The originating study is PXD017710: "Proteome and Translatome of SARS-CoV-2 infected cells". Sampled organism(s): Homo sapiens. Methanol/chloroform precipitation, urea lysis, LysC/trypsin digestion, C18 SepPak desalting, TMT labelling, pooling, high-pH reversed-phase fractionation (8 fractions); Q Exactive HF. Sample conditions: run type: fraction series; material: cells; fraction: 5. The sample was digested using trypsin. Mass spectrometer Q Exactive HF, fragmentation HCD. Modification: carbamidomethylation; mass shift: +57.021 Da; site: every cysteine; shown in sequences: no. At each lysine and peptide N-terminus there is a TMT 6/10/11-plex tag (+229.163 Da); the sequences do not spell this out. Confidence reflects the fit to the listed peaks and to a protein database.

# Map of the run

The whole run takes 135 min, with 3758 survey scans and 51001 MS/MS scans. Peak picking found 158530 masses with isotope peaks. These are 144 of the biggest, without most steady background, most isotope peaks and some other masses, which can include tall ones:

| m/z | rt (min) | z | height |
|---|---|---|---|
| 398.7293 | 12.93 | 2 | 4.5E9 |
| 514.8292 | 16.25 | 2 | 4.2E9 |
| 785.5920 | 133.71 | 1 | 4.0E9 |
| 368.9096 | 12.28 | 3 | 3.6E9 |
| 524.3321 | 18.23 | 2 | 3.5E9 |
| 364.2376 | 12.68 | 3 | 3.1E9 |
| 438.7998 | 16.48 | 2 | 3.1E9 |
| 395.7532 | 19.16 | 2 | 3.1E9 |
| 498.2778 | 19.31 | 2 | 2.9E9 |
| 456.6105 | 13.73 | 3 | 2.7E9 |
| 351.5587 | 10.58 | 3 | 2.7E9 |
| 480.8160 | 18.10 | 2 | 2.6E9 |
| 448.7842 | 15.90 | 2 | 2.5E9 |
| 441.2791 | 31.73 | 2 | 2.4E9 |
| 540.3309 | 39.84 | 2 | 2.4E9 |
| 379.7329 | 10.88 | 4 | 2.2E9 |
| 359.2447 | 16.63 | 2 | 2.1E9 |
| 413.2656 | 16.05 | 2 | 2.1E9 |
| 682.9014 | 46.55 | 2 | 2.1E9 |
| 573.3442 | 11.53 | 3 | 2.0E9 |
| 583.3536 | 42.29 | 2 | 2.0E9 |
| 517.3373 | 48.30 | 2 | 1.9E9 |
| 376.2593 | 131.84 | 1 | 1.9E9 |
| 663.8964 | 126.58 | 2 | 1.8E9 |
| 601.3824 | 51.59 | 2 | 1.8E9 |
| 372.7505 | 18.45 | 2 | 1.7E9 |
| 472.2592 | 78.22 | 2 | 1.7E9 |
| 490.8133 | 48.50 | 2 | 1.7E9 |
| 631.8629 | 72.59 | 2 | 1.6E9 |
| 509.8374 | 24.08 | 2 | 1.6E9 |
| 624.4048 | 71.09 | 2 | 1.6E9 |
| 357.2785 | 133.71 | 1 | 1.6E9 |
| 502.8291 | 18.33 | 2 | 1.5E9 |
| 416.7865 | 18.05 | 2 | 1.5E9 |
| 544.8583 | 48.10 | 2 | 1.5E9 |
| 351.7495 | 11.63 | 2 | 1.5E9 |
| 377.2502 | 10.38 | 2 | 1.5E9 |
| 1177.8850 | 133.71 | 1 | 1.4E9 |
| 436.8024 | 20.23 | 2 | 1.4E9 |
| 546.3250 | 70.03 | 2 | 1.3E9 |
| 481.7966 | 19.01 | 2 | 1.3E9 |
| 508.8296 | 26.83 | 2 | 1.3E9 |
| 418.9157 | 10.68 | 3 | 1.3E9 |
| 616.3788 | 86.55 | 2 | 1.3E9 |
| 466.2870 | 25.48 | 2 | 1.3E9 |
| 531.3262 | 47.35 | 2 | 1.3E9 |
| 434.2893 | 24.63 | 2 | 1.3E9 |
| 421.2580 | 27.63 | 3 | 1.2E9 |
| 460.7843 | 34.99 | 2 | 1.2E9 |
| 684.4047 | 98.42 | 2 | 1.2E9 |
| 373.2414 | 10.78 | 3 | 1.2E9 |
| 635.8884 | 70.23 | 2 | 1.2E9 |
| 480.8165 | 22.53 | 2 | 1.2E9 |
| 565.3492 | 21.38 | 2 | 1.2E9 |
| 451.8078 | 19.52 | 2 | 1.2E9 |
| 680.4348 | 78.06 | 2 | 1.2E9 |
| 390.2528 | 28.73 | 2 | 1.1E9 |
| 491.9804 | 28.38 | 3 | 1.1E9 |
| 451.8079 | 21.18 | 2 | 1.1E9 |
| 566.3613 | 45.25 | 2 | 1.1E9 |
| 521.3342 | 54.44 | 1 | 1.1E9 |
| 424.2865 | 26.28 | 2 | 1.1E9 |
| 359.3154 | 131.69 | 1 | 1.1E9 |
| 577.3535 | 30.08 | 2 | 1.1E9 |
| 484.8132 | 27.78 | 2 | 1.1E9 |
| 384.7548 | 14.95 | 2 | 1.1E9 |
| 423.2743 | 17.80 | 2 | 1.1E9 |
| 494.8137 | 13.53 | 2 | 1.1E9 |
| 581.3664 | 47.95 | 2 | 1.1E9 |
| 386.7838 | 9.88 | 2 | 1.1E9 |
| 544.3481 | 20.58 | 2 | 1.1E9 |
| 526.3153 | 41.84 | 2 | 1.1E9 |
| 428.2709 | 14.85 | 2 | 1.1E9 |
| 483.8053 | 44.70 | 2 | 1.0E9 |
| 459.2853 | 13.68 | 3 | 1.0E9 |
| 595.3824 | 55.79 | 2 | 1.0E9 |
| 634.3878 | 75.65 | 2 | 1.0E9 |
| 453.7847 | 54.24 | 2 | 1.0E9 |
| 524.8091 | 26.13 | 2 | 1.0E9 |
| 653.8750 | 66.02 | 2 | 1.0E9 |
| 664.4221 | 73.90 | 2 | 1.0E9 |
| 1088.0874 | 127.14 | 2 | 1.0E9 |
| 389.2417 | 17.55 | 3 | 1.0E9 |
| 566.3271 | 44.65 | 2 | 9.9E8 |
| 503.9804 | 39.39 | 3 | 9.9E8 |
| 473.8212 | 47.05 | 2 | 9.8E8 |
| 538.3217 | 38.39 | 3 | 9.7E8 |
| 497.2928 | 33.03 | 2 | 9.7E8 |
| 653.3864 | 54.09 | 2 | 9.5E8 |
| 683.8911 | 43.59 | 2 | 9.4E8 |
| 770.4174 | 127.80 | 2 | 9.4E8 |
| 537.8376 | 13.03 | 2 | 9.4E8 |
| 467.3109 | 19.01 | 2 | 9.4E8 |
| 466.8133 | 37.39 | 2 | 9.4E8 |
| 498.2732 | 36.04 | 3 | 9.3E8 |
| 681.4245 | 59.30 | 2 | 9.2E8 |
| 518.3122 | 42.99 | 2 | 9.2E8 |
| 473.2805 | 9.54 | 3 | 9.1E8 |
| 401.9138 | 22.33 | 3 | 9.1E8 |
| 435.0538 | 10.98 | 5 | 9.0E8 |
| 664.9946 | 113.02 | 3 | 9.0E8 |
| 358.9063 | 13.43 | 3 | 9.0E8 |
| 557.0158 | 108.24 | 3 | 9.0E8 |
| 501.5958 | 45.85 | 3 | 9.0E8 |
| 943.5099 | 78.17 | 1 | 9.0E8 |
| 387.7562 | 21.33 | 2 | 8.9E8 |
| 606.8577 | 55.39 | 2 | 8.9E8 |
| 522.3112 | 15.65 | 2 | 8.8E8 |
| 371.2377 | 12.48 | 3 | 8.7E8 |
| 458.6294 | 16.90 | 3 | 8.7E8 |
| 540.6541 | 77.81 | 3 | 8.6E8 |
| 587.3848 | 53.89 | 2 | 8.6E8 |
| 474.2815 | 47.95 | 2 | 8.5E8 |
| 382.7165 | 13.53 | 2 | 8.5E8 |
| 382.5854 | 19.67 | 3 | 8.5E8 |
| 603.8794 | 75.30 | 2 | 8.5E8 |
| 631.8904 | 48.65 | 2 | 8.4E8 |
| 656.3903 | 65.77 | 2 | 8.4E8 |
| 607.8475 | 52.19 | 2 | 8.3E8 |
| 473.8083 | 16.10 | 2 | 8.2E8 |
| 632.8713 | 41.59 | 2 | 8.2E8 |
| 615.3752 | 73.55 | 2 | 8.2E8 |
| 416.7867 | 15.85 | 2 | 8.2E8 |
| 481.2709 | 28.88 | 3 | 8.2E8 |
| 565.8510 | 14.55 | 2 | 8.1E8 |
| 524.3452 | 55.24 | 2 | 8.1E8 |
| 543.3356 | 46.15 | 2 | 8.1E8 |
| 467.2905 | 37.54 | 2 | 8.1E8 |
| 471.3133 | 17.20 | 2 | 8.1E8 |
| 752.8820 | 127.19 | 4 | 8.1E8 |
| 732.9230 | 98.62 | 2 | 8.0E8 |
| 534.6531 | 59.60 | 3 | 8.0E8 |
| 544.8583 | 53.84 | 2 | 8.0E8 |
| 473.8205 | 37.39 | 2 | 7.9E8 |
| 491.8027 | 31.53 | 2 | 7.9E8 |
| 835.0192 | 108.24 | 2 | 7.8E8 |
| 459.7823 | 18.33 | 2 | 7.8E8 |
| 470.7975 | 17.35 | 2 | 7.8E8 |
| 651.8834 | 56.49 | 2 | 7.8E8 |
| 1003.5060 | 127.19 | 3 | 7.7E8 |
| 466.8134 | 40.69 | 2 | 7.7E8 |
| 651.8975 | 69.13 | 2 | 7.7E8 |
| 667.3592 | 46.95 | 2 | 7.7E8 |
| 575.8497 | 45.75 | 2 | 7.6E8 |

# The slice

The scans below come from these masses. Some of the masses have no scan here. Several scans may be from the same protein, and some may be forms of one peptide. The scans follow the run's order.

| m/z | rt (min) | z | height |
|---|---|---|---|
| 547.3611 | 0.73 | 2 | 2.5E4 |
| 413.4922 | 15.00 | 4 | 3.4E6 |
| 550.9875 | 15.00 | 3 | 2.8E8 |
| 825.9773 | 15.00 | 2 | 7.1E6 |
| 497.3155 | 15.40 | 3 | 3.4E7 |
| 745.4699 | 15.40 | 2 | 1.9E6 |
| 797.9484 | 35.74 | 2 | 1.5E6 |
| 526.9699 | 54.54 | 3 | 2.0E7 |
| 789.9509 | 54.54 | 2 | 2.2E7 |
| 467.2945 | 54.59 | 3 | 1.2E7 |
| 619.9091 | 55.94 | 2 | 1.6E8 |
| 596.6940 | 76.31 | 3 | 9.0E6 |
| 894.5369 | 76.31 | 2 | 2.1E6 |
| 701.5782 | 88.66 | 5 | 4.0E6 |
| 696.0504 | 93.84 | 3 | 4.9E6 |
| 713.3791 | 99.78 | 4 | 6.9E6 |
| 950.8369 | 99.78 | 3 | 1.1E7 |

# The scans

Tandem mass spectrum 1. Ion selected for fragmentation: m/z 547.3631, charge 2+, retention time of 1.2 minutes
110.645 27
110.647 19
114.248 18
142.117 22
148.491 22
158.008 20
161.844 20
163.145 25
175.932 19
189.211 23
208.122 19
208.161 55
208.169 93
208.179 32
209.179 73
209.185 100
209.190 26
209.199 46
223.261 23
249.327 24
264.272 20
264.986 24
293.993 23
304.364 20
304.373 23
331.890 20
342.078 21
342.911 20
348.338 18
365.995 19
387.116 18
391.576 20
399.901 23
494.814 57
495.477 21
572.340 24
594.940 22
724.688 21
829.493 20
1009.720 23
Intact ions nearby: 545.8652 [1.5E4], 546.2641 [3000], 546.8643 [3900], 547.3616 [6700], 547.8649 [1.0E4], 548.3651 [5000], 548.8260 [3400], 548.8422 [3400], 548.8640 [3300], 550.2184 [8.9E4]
Fragment matches: no ion series assigned
Putative peptide: no peptide assigned

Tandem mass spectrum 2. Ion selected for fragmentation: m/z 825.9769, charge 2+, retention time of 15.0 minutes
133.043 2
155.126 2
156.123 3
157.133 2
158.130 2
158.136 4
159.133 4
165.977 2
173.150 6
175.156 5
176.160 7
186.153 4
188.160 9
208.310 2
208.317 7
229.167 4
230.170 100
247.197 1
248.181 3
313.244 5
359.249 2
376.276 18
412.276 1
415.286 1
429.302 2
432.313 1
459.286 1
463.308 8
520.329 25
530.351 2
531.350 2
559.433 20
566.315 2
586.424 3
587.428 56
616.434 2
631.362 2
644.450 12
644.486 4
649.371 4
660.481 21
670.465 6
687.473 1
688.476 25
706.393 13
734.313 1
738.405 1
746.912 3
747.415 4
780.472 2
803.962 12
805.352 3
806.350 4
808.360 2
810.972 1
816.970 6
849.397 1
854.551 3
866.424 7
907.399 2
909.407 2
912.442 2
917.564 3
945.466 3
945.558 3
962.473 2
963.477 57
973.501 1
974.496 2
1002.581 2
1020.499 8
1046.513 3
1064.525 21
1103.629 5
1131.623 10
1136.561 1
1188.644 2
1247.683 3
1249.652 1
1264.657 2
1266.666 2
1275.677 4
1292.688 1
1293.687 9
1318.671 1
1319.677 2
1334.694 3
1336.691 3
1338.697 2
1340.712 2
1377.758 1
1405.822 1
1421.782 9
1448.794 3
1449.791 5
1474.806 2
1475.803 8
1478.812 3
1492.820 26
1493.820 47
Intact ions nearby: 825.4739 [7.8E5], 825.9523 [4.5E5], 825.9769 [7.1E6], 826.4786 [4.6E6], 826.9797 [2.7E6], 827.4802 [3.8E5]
Fragment matches:
y1 +K 376.276
y2 +S 463.308
y3 +G 520.329
y4 +E 649.371
y5 +G 706.393
y6 +C 866.424
y7 +P 963.477
y8 +T 1064.525
b1 +K 587.428
b2 +T 688.476
b4 +PC 945.558
b5 +G 1002.581
b6 +E 1131.623
b6 2+ 566.315
b7 +G 1188.644
b8 +S 1275.677
y1-NH3 359.249
y4-H2O 631.362
y6-NH3 849.397
y7-H2O 945.466
y8-H2O 1046.513
b2-H2O 670.465
a1 559.433
a2 660.481
a4 917.564
a6 1103.629
a8 1247.683
precursor-H2O 2+ 816.970
immonium C(cam) 133.043
cleaved tag 230.170
Putative peptide: KTPCGEGSK, 99%

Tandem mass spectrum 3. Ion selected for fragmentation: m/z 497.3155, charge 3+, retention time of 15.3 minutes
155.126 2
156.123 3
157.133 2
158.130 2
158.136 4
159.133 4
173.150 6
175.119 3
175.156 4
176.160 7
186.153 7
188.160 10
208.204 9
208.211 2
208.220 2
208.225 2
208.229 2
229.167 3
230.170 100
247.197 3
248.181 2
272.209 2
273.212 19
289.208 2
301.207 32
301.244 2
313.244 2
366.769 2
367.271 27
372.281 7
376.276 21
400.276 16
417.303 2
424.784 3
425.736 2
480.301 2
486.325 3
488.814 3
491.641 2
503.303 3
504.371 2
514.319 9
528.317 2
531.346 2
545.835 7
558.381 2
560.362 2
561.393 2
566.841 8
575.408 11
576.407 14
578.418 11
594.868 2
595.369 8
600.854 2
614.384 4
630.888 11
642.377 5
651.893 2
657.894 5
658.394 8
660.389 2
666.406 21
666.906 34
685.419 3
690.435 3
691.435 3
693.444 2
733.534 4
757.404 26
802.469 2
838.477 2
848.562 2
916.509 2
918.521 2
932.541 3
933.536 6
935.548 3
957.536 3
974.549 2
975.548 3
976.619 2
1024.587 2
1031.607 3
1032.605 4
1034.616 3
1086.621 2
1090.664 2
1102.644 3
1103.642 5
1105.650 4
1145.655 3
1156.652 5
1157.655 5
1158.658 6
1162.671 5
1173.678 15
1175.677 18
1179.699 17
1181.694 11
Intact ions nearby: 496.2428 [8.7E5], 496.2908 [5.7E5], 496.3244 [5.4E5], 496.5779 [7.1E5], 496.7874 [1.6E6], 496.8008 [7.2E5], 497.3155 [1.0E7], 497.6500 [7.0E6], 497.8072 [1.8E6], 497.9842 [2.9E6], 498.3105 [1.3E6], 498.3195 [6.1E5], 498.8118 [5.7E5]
Fragment matches:
y1 +K 376.276
y2 +K 733.534
y2 2+ 367.271
y3 +D 848.562
y3 2+ 424.784
y4 +Q 976.619
y4 2+ 488.814
y5 +N 1090.664
y5 2+ 545.835
y6 2+ +V 595.369
b1 +A 301.207
b2 +V 400.276
b3 +N 514.319
b4 +Q 642.377
b5 +D 757.404
y4-NH3 2+ 480.301
a1 273.212
a2 372.281
a3 486.325
a4 614.384
precursor-NH3 3+ 491.641
cleaved tag 230.170
Putative peptide: AVNQDKK, 99%

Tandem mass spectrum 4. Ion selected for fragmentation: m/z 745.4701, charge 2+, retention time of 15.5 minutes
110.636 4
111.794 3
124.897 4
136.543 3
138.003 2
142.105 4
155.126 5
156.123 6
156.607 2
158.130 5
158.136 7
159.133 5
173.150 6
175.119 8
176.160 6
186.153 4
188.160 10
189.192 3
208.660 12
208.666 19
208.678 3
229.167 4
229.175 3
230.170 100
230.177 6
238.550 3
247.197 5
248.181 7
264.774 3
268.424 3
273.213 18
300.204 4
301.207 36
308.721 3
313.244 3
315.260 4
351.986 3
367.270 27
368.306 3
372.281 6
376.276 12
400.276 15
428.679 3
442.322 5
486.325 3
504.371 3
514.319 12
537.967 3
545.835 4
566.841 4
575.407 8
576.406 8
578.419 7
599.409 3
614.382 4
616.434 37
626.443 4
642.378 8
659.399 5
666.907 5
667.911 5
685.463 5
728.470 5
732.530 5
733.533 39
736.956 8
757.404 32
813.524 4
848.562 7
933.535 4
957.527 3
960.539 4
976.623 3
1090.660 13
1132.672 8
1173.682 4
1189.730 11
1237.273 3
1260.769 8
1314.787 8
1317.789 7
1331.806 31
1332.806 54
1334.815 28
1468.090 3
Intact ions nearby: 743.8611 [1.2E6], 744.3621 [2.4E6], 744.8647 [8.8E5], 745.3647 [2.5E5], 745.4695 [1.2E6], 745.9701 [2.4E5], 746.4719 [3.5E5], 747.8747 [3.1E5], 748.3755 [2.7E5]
Same neutral mass as scan 3, in a different charge state and at about the same time. The peaks in common include scan 3's b4, b5, y1, y2, y3, y4, y5 and y5 2+.
Fragment matches:
y1 +K 376.276
y2 +K 733.533
y3 +D 848.562
y4 +Q 976.623
y5 +N 1090.660
y5 2+ 545.835
y6 +V 1189.730
b1 +A 301.207
b2 +V 400.276
b3 +N 514.319
b4 +Q 642.378
b5 +D 757.404
a1 273.213
a2 372.281
a3 486.325
a4 614.382
precursor-NH3 2+ 736.956
cleaved tag 230.170
Putative peptide: AVNQDKK, 99%

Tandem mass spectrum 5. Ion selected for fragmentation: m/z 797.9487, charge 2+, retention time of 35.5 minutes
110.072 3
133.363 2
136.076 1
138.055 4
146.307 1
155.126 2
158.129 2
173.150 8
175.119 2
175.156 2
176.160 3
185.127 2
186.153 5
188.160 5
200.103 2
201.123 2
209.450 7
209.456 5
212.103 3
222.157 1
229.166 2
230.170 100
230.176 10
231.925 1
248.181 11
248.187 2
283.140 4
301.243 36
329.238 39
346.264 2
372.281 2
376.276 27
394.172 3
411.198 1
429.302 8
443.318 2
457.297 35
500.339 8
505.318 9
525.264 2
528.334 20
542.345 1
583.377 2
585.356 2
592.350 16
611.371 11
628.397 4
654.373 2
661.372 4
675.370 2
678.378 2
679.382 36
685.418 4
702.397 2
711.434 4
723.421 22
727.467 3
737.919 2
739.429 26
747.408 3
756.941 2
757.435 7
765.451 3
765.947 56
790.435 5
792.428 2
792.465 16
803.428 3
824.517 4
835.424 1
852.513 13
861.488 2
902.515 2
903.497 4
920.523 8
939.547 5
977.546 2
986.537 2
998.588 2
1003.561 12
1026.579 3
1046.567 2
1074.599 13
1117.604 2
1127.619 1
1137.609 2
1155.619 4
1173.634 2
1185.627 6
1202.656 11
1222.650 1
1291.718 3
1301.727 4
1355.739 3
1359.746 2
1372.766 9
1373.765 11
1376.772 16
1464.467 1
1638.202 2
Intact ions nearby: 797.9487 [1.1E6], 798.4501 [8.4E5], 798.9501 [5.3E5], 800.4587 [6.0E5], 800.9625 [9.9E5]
Fragment matches:
y1 +K 376.276
y2 +E 505.318
y3 +S 592.350
y4 +S 679.382
y5 +I 792.465
y6 +Q 920.523
b1 +V 329.238
b2 +Q 457.297
b3 +A 528.334
b4 +M[Oxidation] 675.370
b5 +Q 803.428
y4-H2O 661.372
y6-H2O 902.515
y6-NH3 903.497
y7-CH4SO 1003.561
y8-CH4SO 1074.599
y9-CH4SO 1202.656
b4-CH4SO 611.371
b5-CH4SO 739.429
b6-CH4SO 852.513
b7-CH4SO 939.547
b8-CH4SO 1026.579
b9-CH4SO 1155.619
a1 301.243
a2 429.302
a3 500.339
precursor-CH4SO 2+ 765.947
cleaved tag 230.170
Putative peptide: VQAM[Oxidation]QISSEK, 99%

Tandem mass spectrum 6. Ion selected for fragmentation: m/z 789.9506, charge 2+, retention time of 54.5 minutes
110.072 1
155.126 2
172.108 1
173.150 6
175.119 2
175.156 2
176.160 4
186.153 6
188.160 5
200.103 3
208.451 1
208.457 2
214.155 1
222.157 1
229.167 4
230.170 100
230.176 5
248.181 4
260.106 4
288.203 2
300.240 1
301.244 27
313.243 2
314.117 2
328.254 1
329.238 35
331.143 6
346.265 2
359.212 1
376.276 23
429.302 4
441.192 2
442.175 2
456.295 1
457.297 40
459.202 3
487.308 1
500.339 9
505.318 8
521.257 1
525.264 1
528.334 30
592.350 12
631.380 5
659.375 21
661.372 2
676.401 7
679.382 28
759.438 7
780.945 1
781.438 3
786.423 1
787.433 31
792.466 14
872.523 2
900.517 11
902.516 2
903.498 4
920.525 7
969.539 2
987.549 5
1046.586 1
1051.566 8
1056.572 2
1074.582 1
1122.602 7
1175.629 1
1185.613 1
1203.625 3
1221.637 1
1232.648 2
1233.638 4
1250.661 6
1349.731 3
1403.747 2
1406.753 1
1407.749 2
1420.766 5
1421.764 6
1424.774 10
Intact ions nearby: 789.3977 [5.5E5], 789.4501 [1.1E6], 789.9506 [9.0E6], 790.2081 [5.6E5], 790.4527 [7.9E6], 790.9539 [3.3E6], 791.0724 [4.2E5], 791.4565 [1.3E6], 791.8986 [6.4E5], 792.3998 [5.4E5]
Compared with scan 5, this peptide measures about 16.00 Da lighter. Recurring here: that scan's b2, b3, y1, y2, y3, y4, y5 and y6. Moved by the same mass: scan 5's b4 to 659.375, b5 to 787.433.
Fragment matches:
y1 +K 376.276
y2 +E 505.318
y3 +S 592.350
y4 +S 679.382
y5 +I 792.466
y6 +Q 920.525
y7 +M 1051.566
y8 +A 1122.602
y9 +Q 1250.661
b1 +V 329.238
b2 +Q 457.297
b3 +A 528.334
b4 +M 659.375
b5 +Q 787.433
b6 +I 900.517
b7 +S 987.549
b8 +S 1074.582
b9 +E 1203.625
y2-H2O 487.308
y4-H2O 661.372
y6-H2O 902.516
y6-NH3 903.498
y9-H2O 1232.648
y9-NH3 1233.638
b7-H2O 969.539
b8-H2O 1056.572
b9-H2O 1185.613
a1 301.244
a2 429.302
a3 500.339
a4 631.380
a5 759.438
a6 872.523
a8 1046.586
a9 1175.629
precursor-H2O 2+ 780.945
precursor-NH3 2+ 781.438
int QA-CO 172.108
int QA 200.103
int MQ 260.106
int QAM 331.143
int QAMQ 459.202
cleaved tag 230.170
Putative peptide: VQAMQISSEK, 99%

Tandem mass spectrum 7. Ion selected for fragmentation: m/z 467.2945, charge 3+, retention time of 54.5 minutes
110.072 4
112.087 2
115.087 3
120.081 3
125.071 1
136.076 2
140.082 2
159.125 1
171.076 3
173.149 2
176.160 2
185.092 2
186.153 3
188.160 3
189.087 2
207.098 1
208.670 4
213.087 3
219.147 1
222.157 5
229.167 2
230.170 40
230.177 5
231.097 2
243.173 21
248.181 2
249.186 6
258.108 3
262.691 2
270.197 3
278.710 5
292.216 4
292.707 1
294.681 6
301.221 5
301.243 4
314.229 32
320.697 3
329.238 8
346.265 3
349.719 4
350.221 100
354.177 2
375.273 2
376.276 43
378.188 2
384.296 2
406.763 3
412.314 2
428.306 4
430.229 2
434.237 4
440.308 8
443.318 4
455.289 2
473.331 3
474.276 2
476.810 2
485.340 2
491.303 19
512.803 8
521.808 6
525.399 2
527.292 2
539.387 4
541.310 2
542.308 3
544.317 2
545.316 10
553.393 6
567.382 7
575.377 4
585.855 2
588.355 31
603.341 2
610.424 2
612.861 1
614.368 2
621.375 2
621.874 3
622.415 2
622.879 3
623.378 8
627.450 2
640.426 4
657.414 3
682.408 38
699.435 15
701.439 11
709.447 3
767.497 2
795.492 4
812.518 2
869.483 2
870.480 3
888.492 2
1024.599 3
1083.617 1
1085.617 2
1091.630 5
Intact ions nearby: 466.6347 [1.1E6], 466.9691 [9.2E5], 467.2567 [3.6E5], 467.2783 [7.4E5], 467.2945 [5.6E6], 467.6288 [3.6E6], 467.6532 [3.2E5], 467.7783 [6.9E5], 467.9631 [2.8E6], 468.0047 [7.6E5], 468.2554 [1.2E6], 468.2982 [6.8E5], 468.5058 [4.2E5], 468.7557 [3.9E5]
Fragment matches:
y1 +K 376.276
y2 +D 491.303
y3 +P 588.355
y3 2+ 294.681
y4 +L 701.439
b1 +V 329.238
b2 +R 485.340
b2 2+ 243.173
b3 2+ +V 292.707
b4 +D 699.435
b4 2+ 350.221
b5 +L 812.518
b5 2+ 406.763
b6 2+ +P 455.289
b7 +D 1024.599
b7 2+ 512.803
y2-NH3 474.276
b3-NH3 567.382
b4-NH3 682.408
b5-NH3 795.492
a1 301.243
int PD-CO 185.092
int PD 213.087
immonium R-NH3 112.087
cleaved tag 230.170
Putative peptide: VRVDLPDK, 99%

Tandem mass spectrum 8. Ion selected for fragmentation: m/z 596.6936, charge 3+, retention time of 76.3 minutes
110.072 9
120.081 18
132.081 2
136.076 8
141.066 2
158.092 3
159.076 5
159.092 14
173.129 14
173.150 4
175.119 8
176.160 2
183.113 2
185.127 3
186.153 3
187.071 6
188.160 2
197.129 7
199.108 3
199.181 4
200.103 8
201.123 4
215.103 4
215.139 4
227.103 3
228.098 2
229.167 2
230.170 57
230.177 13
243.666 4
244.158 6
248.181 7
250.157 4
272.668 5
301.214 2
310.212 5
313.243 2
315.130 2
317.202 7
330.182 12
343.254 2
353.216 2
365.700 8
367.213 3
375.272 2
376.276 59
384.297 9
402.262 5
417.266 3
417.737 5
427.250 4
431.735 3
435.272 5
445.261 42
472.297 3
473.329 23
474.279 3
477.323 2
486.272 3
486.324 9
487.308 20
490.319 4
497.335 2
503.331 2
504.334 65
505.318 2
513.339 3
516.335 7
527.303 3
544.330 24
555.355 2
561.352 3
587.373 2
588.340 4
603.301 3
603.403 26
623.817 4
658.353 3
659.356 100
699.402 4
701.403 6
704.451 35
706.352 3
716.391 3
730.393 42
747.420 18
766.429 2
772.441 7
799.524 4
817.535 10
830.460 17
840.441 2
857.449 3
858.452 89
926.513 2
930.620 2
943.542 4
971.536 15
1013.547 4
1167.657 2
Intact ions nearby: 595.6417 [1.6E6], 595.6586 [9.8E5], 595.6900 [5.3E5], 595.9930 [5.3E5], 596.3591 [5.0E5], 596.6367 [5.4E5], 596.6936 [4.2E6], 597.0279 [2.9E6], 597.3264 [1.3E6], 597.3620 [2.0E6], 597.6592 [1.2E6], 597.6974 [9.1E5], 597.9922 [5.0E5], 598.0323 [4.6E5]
Fragment matches:
y1 +K 376.276
y2 +Q 504.334
y3 +V 603.403
y4 +T 704.451
y5 +L 817.535
y6 +L 930.620
b1 +S 317.202
b2 +Q 445.261
b3 +V 544.330
b4 +D 659.356
b5 +A 730.393
b6 +Q 858.452
b7 +L 971.536
y2-H2O 486.324
y2-NH3 487.308
y2-NH3 2+ 244.158
y5-H2O 799.524
b2-H2O 427.250
b3-NH3 527.303
b6-H2O 840.441
b9-H2O 1167.657
a2 417.266
a3 516.335
a6 830.460
a7 943.542
int DA-CO 159.076
int TV-CO 173.129
int TV-H2O 183.113
int DA 187.071
int LT-H2O 197.129
int AQ 200.103
int TV 201.123
int VD 215.103
int LT 215.139
int DAQ 315.130
cleaved tag 230.170
Putative peptide: SQVDAQLLTVQK, 99%

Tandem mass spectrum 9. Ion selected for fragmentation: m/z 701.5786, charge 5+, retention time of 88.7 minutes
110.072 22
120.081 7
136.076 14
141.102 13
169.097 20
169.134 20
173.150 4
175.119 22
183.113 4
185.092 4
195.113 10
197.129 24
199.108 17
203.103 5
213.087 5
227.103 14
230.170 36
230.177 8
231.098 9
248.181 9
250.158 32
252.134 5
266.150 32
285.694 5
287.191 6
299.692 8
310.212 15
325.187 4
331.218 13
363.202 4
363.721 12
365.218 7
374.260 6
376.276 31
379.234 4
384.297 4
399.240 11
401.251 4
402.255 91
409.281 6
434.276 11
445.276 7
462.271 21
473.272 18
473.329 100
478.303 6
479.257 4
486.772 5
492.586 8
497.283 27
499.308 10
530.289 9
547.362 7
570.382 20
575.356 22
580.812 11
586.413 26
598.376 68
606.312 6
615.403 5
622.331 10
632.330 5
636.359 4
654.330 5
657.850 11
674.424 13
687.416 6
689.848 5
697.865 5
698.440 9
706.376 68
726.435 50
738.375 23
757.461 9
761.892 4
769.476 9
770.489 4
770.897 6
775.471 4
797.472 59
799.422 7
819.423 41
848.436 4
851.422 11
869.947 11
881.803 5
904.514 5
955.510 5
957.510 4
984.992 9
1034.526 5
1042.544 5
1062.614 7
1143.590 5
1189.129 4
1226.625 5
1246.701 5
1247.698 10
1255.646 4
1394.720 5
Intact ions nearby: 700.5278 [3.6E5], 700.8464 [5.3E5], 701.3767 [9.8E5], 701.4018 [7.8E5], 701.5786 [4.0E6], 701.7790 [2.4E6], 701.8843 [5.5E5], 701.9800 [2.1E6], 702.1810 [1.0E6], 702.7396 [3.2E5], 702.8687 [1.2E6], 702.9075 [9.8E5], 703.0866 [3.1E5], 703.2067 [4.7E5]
Fragment matches:
y1 +R 175.119
y5 497.283
y9 2+ 486.772
y10 2+ +S 530.289
y11 2+ +T 580.812
y12 2+ +M[Oxidation] 654.330
y13 2+ +A 689.848
y14 2+ +P 738.375
y14 3+ 492.586
y16 2+ +PE 851.422
b1 +T 331.218
b2 +A 402.255
b3 +P 499.308
b4 +V 598.376
b5 +Q 726.435
b6 +A 797.472
b9 +PPA 1062.614
y6-NH3 636.359
y7-NH3 799.422
y9-NH3 955.510
y10-NH3 1042.544
y11-NH3 1143.590
y12-CH4SO 2+ 622.331
y13-CH4SO 2+ 657.850
y14-CH4SO 2+ 706.376
y16-CH4SO 2+ 819.423
a2 374.260
a4 570.382
a5 698.440
a6 769.476
int PPG 252.134
int APP 266.150
int PVI 310.212
int PVQ 325.187
int PPAP 363.202
int PAPV 365.218
int PVIV 409.281
int PPAPV 462.271
int PAPVI 478.303
int PPAPVI 575.356
immonium Y 136.076
cleaved tag 230.170
Putative peptide: TAPVQAPPAPVIVTETPEPAM[Oxidation]TSGVYRPPGAR at M+1, 99%

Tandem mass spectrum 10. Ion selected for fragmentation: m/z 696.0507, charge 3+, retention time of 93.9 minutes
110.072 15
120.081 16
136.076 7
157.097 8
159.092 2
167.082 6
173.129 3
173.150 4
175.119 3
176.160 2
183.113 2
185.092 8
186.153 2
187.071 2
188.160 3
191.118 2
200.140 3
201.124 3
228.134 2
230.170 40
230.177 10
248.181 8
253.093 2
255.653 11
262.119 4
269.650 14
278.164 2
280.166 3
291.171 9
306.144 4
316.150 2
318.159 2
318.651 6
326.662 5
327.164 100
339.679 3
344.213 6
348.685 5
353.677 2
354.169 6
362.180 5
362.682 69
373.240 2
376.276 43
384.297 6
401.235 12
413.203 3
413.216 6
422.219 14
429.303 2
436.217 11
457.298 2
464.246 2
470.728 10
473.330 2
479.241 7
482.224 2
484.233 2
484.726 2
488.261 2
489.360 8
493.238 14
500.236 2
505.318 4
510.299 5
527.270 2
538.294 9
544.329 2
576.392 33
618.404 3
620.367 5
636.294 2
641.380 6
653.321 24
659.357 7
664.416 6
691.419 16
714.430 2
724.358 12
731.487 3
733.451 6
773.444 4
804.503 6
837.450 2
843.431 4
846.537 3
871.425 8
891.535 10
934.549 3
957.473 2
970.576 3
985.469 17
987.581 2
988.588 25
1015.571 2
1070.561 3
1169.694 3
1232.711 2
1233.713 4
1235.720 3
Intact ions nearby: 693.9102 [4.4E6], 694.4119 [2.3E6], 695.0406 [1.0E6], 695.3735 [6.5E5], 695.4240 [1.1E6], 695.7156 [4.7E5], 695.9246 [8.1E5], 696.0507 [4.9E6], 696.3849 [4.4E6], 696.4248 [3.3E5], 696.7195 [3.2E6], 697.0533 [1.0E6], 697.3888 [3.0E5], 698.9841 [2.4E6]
Fragment matches:
y1 +K 376.276
y2 +I 489.360
y3 +S 576.392
y4 +D 691.419
y5 +L 804.503
y6 +S 891.535
y7 +P 988.588
b2 +GN 401.235
b3 +H 538.294
b3 2+ 269.650
b4 +D 653.321
b4 2+ 327.164
b5 +A 724.358
b5 2+ 362.682
b6 +F 871.425
b6 2+ 436.217
b7 +N 985.469
b7 2+ 493.238
y7-H2O 970.576
b4-NH3 636.294
b4-H2O 2+ 318.159
b4-NH3 2+ 318.651
b5-H2O 2+ 353.677
b5-NH3 2+ 354.169
b7-H2O 2+ 484.233
b7-NH3 2+ 484.726
a2 373.240
a3 510.299
a6 843.431
a7 957.473
int PS-CO 157.097
int PS-H2O 167.082
int SL-CO 173.129
int SL-H2O 183.113
int PS 185.092
int DA 187.071
int NI-CO 200.140
int SL 201.124
int NI 228.134
int HD 253.093
int FN 262.119
int SLD 316.150
int PSLD 413.203
int PSLDS 500.236
immonium H 110.072
immonium F 120.081
cleaved tag 230.170
Putative peptide: GNHDAFNIPSLDSIK, 98%

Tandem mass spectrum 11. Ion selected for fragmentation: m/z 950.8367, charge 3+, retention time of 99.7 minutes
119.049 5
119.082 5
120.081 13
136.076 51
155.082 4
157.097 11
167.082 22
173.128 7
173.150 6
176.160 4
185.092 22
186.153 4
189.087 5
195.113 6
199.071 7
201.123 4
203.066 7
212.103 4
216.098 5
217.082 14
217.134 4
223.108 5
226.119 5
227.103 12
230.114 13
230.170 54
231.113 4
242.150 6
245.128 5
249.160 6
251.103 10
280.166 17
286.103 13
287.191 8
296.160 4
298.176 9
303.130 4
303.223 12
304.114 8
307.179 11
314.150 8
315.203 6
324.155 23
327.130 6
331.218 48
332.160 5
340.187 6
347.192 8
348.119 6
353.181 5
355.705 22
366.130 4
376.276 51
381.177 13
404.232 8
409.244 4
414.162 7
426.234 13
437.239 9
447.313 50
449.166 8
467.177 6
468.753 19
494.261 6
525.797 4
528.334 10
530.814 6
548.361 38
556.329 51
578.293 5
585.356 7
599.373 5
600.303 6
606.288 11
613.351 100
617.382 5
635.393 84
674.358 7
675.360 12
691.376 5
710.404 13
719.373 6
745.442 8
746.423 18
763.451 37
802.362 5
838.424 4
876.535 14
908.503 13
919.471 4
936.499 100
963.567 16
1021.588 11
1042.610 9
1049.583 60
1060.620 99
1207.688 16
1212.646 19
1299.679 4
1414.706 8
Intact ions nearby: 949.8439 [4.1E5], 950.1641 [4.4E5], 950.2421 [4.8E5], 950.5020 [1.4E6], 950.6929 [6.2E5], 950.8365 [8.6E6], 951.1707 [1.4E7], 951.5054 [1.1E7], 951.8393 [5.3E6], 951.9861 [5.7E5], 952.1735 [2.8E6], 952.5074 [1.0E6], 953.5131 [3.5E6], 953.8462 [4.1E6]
Fragment matches:
y1 +K 376.276
y2 +A 447.313
y3 +T 548.361
y4 +S 635.393
y5 +Q 763.451
y6 +L 876.535
y7 +S 963.567
y8 +P 1060.620
y8 2+ 530.814
y9 +F 1207.688
b1 +T 331.218
b3 +PQ 556.329
b4 +G 613.351
b5 +P 710.404
b7 +PE 936.499
b8 +I 1049.583
b9 +Y 1212.646
b10 +S 1299.679
b11 +D 1414.706
y4-H2O 617.382
y5-H2O 745.442
y5-NH3 746.423
y8-H2O 1042.610
b7-NH3 919.471
a1 303.223
a3 528.334
a4 585.356
a7 908.503
a8 1021.588
int GP 155.082
int PS-CO 157.097
int PS-H2O 167.082
int SL-CO 173.128
int PS 185.092
int ST 189.087
int PP 195.113
int DT-H2O 199.071
int SL 201.123
int SD 203.066
int TQ-H2O 212.103
int QS 216.098
int DT 217.082
int FP-CO 217.134
int YS-CO 223.108
int PQ 226.119
int PE 227.103
int TQ 230.114
int LQ 242.150
int FP 245.128
int YS 251.103
int PSL-H2O 280.166
int SDT-H2O 286.103
int PSL 298.176
int SDT 304.114
int FPS-H2O 314.150
int PPE 324.155
int FPS 332.160
int PEI 340.187
int YSD-H2O 348.119
int YSD 366.130
int GPPE 381.177
int PSLQ 426.234
int PPEI 437.239
int YSDT 467.177
int PPEIY 600.303
int PQGPPE 606.288
immonium F 120.081
immonium Y 136.076
cleaved tag 230.170
Putative peptide: TPQGPPEIYSDTQFPSLQSTAK, 99%

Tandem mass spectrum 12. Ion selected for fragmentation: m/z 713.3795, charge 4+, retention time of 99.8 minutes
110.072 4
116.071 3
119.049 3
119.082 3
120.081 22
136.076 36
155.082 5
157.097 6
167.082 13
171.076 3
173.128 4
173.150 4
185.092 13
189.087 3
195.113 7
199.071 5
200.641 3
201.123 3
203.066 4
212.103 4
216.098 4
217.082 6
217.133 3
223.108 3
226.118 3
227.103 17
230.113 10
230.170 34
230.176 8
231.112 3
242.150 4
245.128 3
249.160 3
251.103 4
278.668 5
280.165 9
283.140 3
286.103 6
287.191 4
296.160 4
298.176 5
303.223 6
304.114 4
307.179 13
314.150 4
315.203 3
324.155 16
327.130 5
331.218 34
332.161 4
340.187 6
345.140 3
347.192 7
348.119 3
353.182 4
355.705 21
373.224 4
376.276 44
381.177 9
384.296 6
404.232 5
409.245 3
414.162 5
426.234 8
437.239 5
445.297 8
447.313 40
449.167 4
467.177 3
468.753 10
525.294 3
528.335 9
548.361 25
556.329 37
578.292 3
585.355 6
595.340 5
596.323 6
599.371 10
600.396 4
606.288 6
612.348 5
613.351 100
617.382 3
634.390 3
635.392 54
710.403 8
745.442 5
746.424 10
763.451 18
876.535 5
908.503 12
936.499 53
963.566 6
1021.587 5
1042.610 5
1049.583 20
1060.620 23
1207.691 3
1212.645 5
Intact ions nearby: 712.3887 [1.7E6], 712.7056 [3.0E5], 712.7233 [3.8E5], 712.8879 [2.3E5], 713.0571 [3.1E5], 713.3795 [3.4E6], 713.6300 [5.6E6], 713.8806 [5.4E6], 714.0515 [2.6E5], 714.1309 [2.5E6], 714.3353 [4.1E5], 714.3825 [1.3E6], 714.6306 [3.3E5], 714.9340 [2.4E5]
The same neutral mass as scan 11, at another charge and at about the same time. Shared peaks include scan 11's y2, y3, y4, y5, y6, y7, y8 and y9.
Fragment matches:
y1 +K 376.276
y2 +A 447.313
y3 +T 548.361
y4 +S 635.392
y5 +Q 763.451
y6 +L 876.535
y7 +S 963.566
y8 +P 1060.620
y9 +F 1207.691
b1 +T 331.218
b3 +PQ 556.329
b4 +G 613.351
b5 +P 710.403
b7 +PE 936.499
b8 +I 1049.583
b9 +Y 1212.645
y4-H2O 617.382
y5-H2O 745.442
y5-NH3 746.424
y5-H2O 2+ 373.224
y8-H2O 1042.610
b4-H2O 595.340
b4-NH3 596.323
a1 303.223
a3 528.335
a4 585.355
a7 908.503
a8 1021.587
int GP 155.082
int PS-CO 157.097
int PS-H2O 167.082
int ST-H2O 171.076
int SL-CO 173.128
int PS 185.092
int ST 189.087
int PP 195.113
int DT-H2O 199.071
int SL 201.123
int SD 203.066
int TQ-H2O 212.103
int QS 216.098
int DT 217.082
int FP-CO 217.133
int YS-CO 223.108
int PQ 226.118
int PE 227.103
int TQ 230.113
int LQ 242.150
int FP 245.128
int YS 251.103
int PSL-H2O 280.165
int PQG 283.140
int SDT-H2O 286.103
int PSL 298.176
int SDT 304.114
int FPS-H2O 314.150
int PPE 324.155
int DTQ-H2O 327.130
int FPS 332.161
int PEI 340.187
int DTQ 345.140
int GPPE 381.177
int PSLQ 426.234
int PPEI 437.239
int YSDT 467.177
int PQGPPE 606.288
immonium F 120.081
immonium Y 136.076
cleaved tag 230.170
Putative peptide: TPQGPPEIYSDTQFPSLQSTAK, 99%

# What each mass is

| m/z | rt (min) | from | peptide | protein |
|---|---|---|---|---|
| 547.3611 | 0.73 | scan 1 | unknown | - |
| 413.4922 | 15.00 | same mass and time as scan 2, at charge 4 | KTPCGEGSK | RPS20 |
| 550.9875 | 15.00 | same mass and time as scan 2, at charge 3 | KTPCGEGSK | RPS20 |
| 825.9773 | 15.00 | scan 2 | KTPCGEGSK | RPS20 |
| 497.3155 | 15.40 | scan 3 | AVNQDKK | ATP2A2 (or a close relative) |
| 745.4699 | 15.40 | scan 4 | AVNQDKK | ATP2A2 (or a close relative) |
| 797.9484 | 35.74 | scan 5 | VQAM[Oxidation]QISSEK | CDV3 |
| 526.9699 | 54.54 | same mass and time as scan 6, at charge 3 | VQAMQISSEK | CDV3 |
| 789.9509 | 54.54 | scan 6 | VQAMQISSEK | CDV3 |
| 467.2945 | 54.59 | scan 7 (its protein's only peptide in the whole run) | VRVDLPDK | UBE2H (rests on one peptide) |
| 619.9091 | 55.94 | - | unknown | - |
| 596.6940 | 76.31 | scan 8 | SQVDAQLLTVQK | RNF40 |
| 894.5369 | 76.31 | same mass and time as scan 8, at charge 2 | SQVDAQLLTVQK | RNF40 |
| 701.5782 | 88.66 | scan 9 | TAPVQAPPAPVIVTETPEPAM[Oxidation]TSGVYRPPGAR at M+1 | CDV3 |
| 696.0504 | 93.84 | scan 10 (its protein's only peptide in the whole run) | GNHDAFNIPSLDSIK | TMEM62 (rests on one peptide) |
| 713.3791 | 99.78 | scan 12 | TPQGPPEIYSDTQFPSLQSTAK | CDV3 |
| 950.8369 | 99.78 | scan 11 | TPQGPPEIYSDTQFPSLQSTAK | CDV3 |

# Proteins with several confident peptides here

- Scans 5, 6, 9, 11 and 12: 3 peptides of Protein CDV3 homolog (CDV3, Q9UKY7). These scans cover residues 100-109, 144-175 and 182-203 of its 258 residues.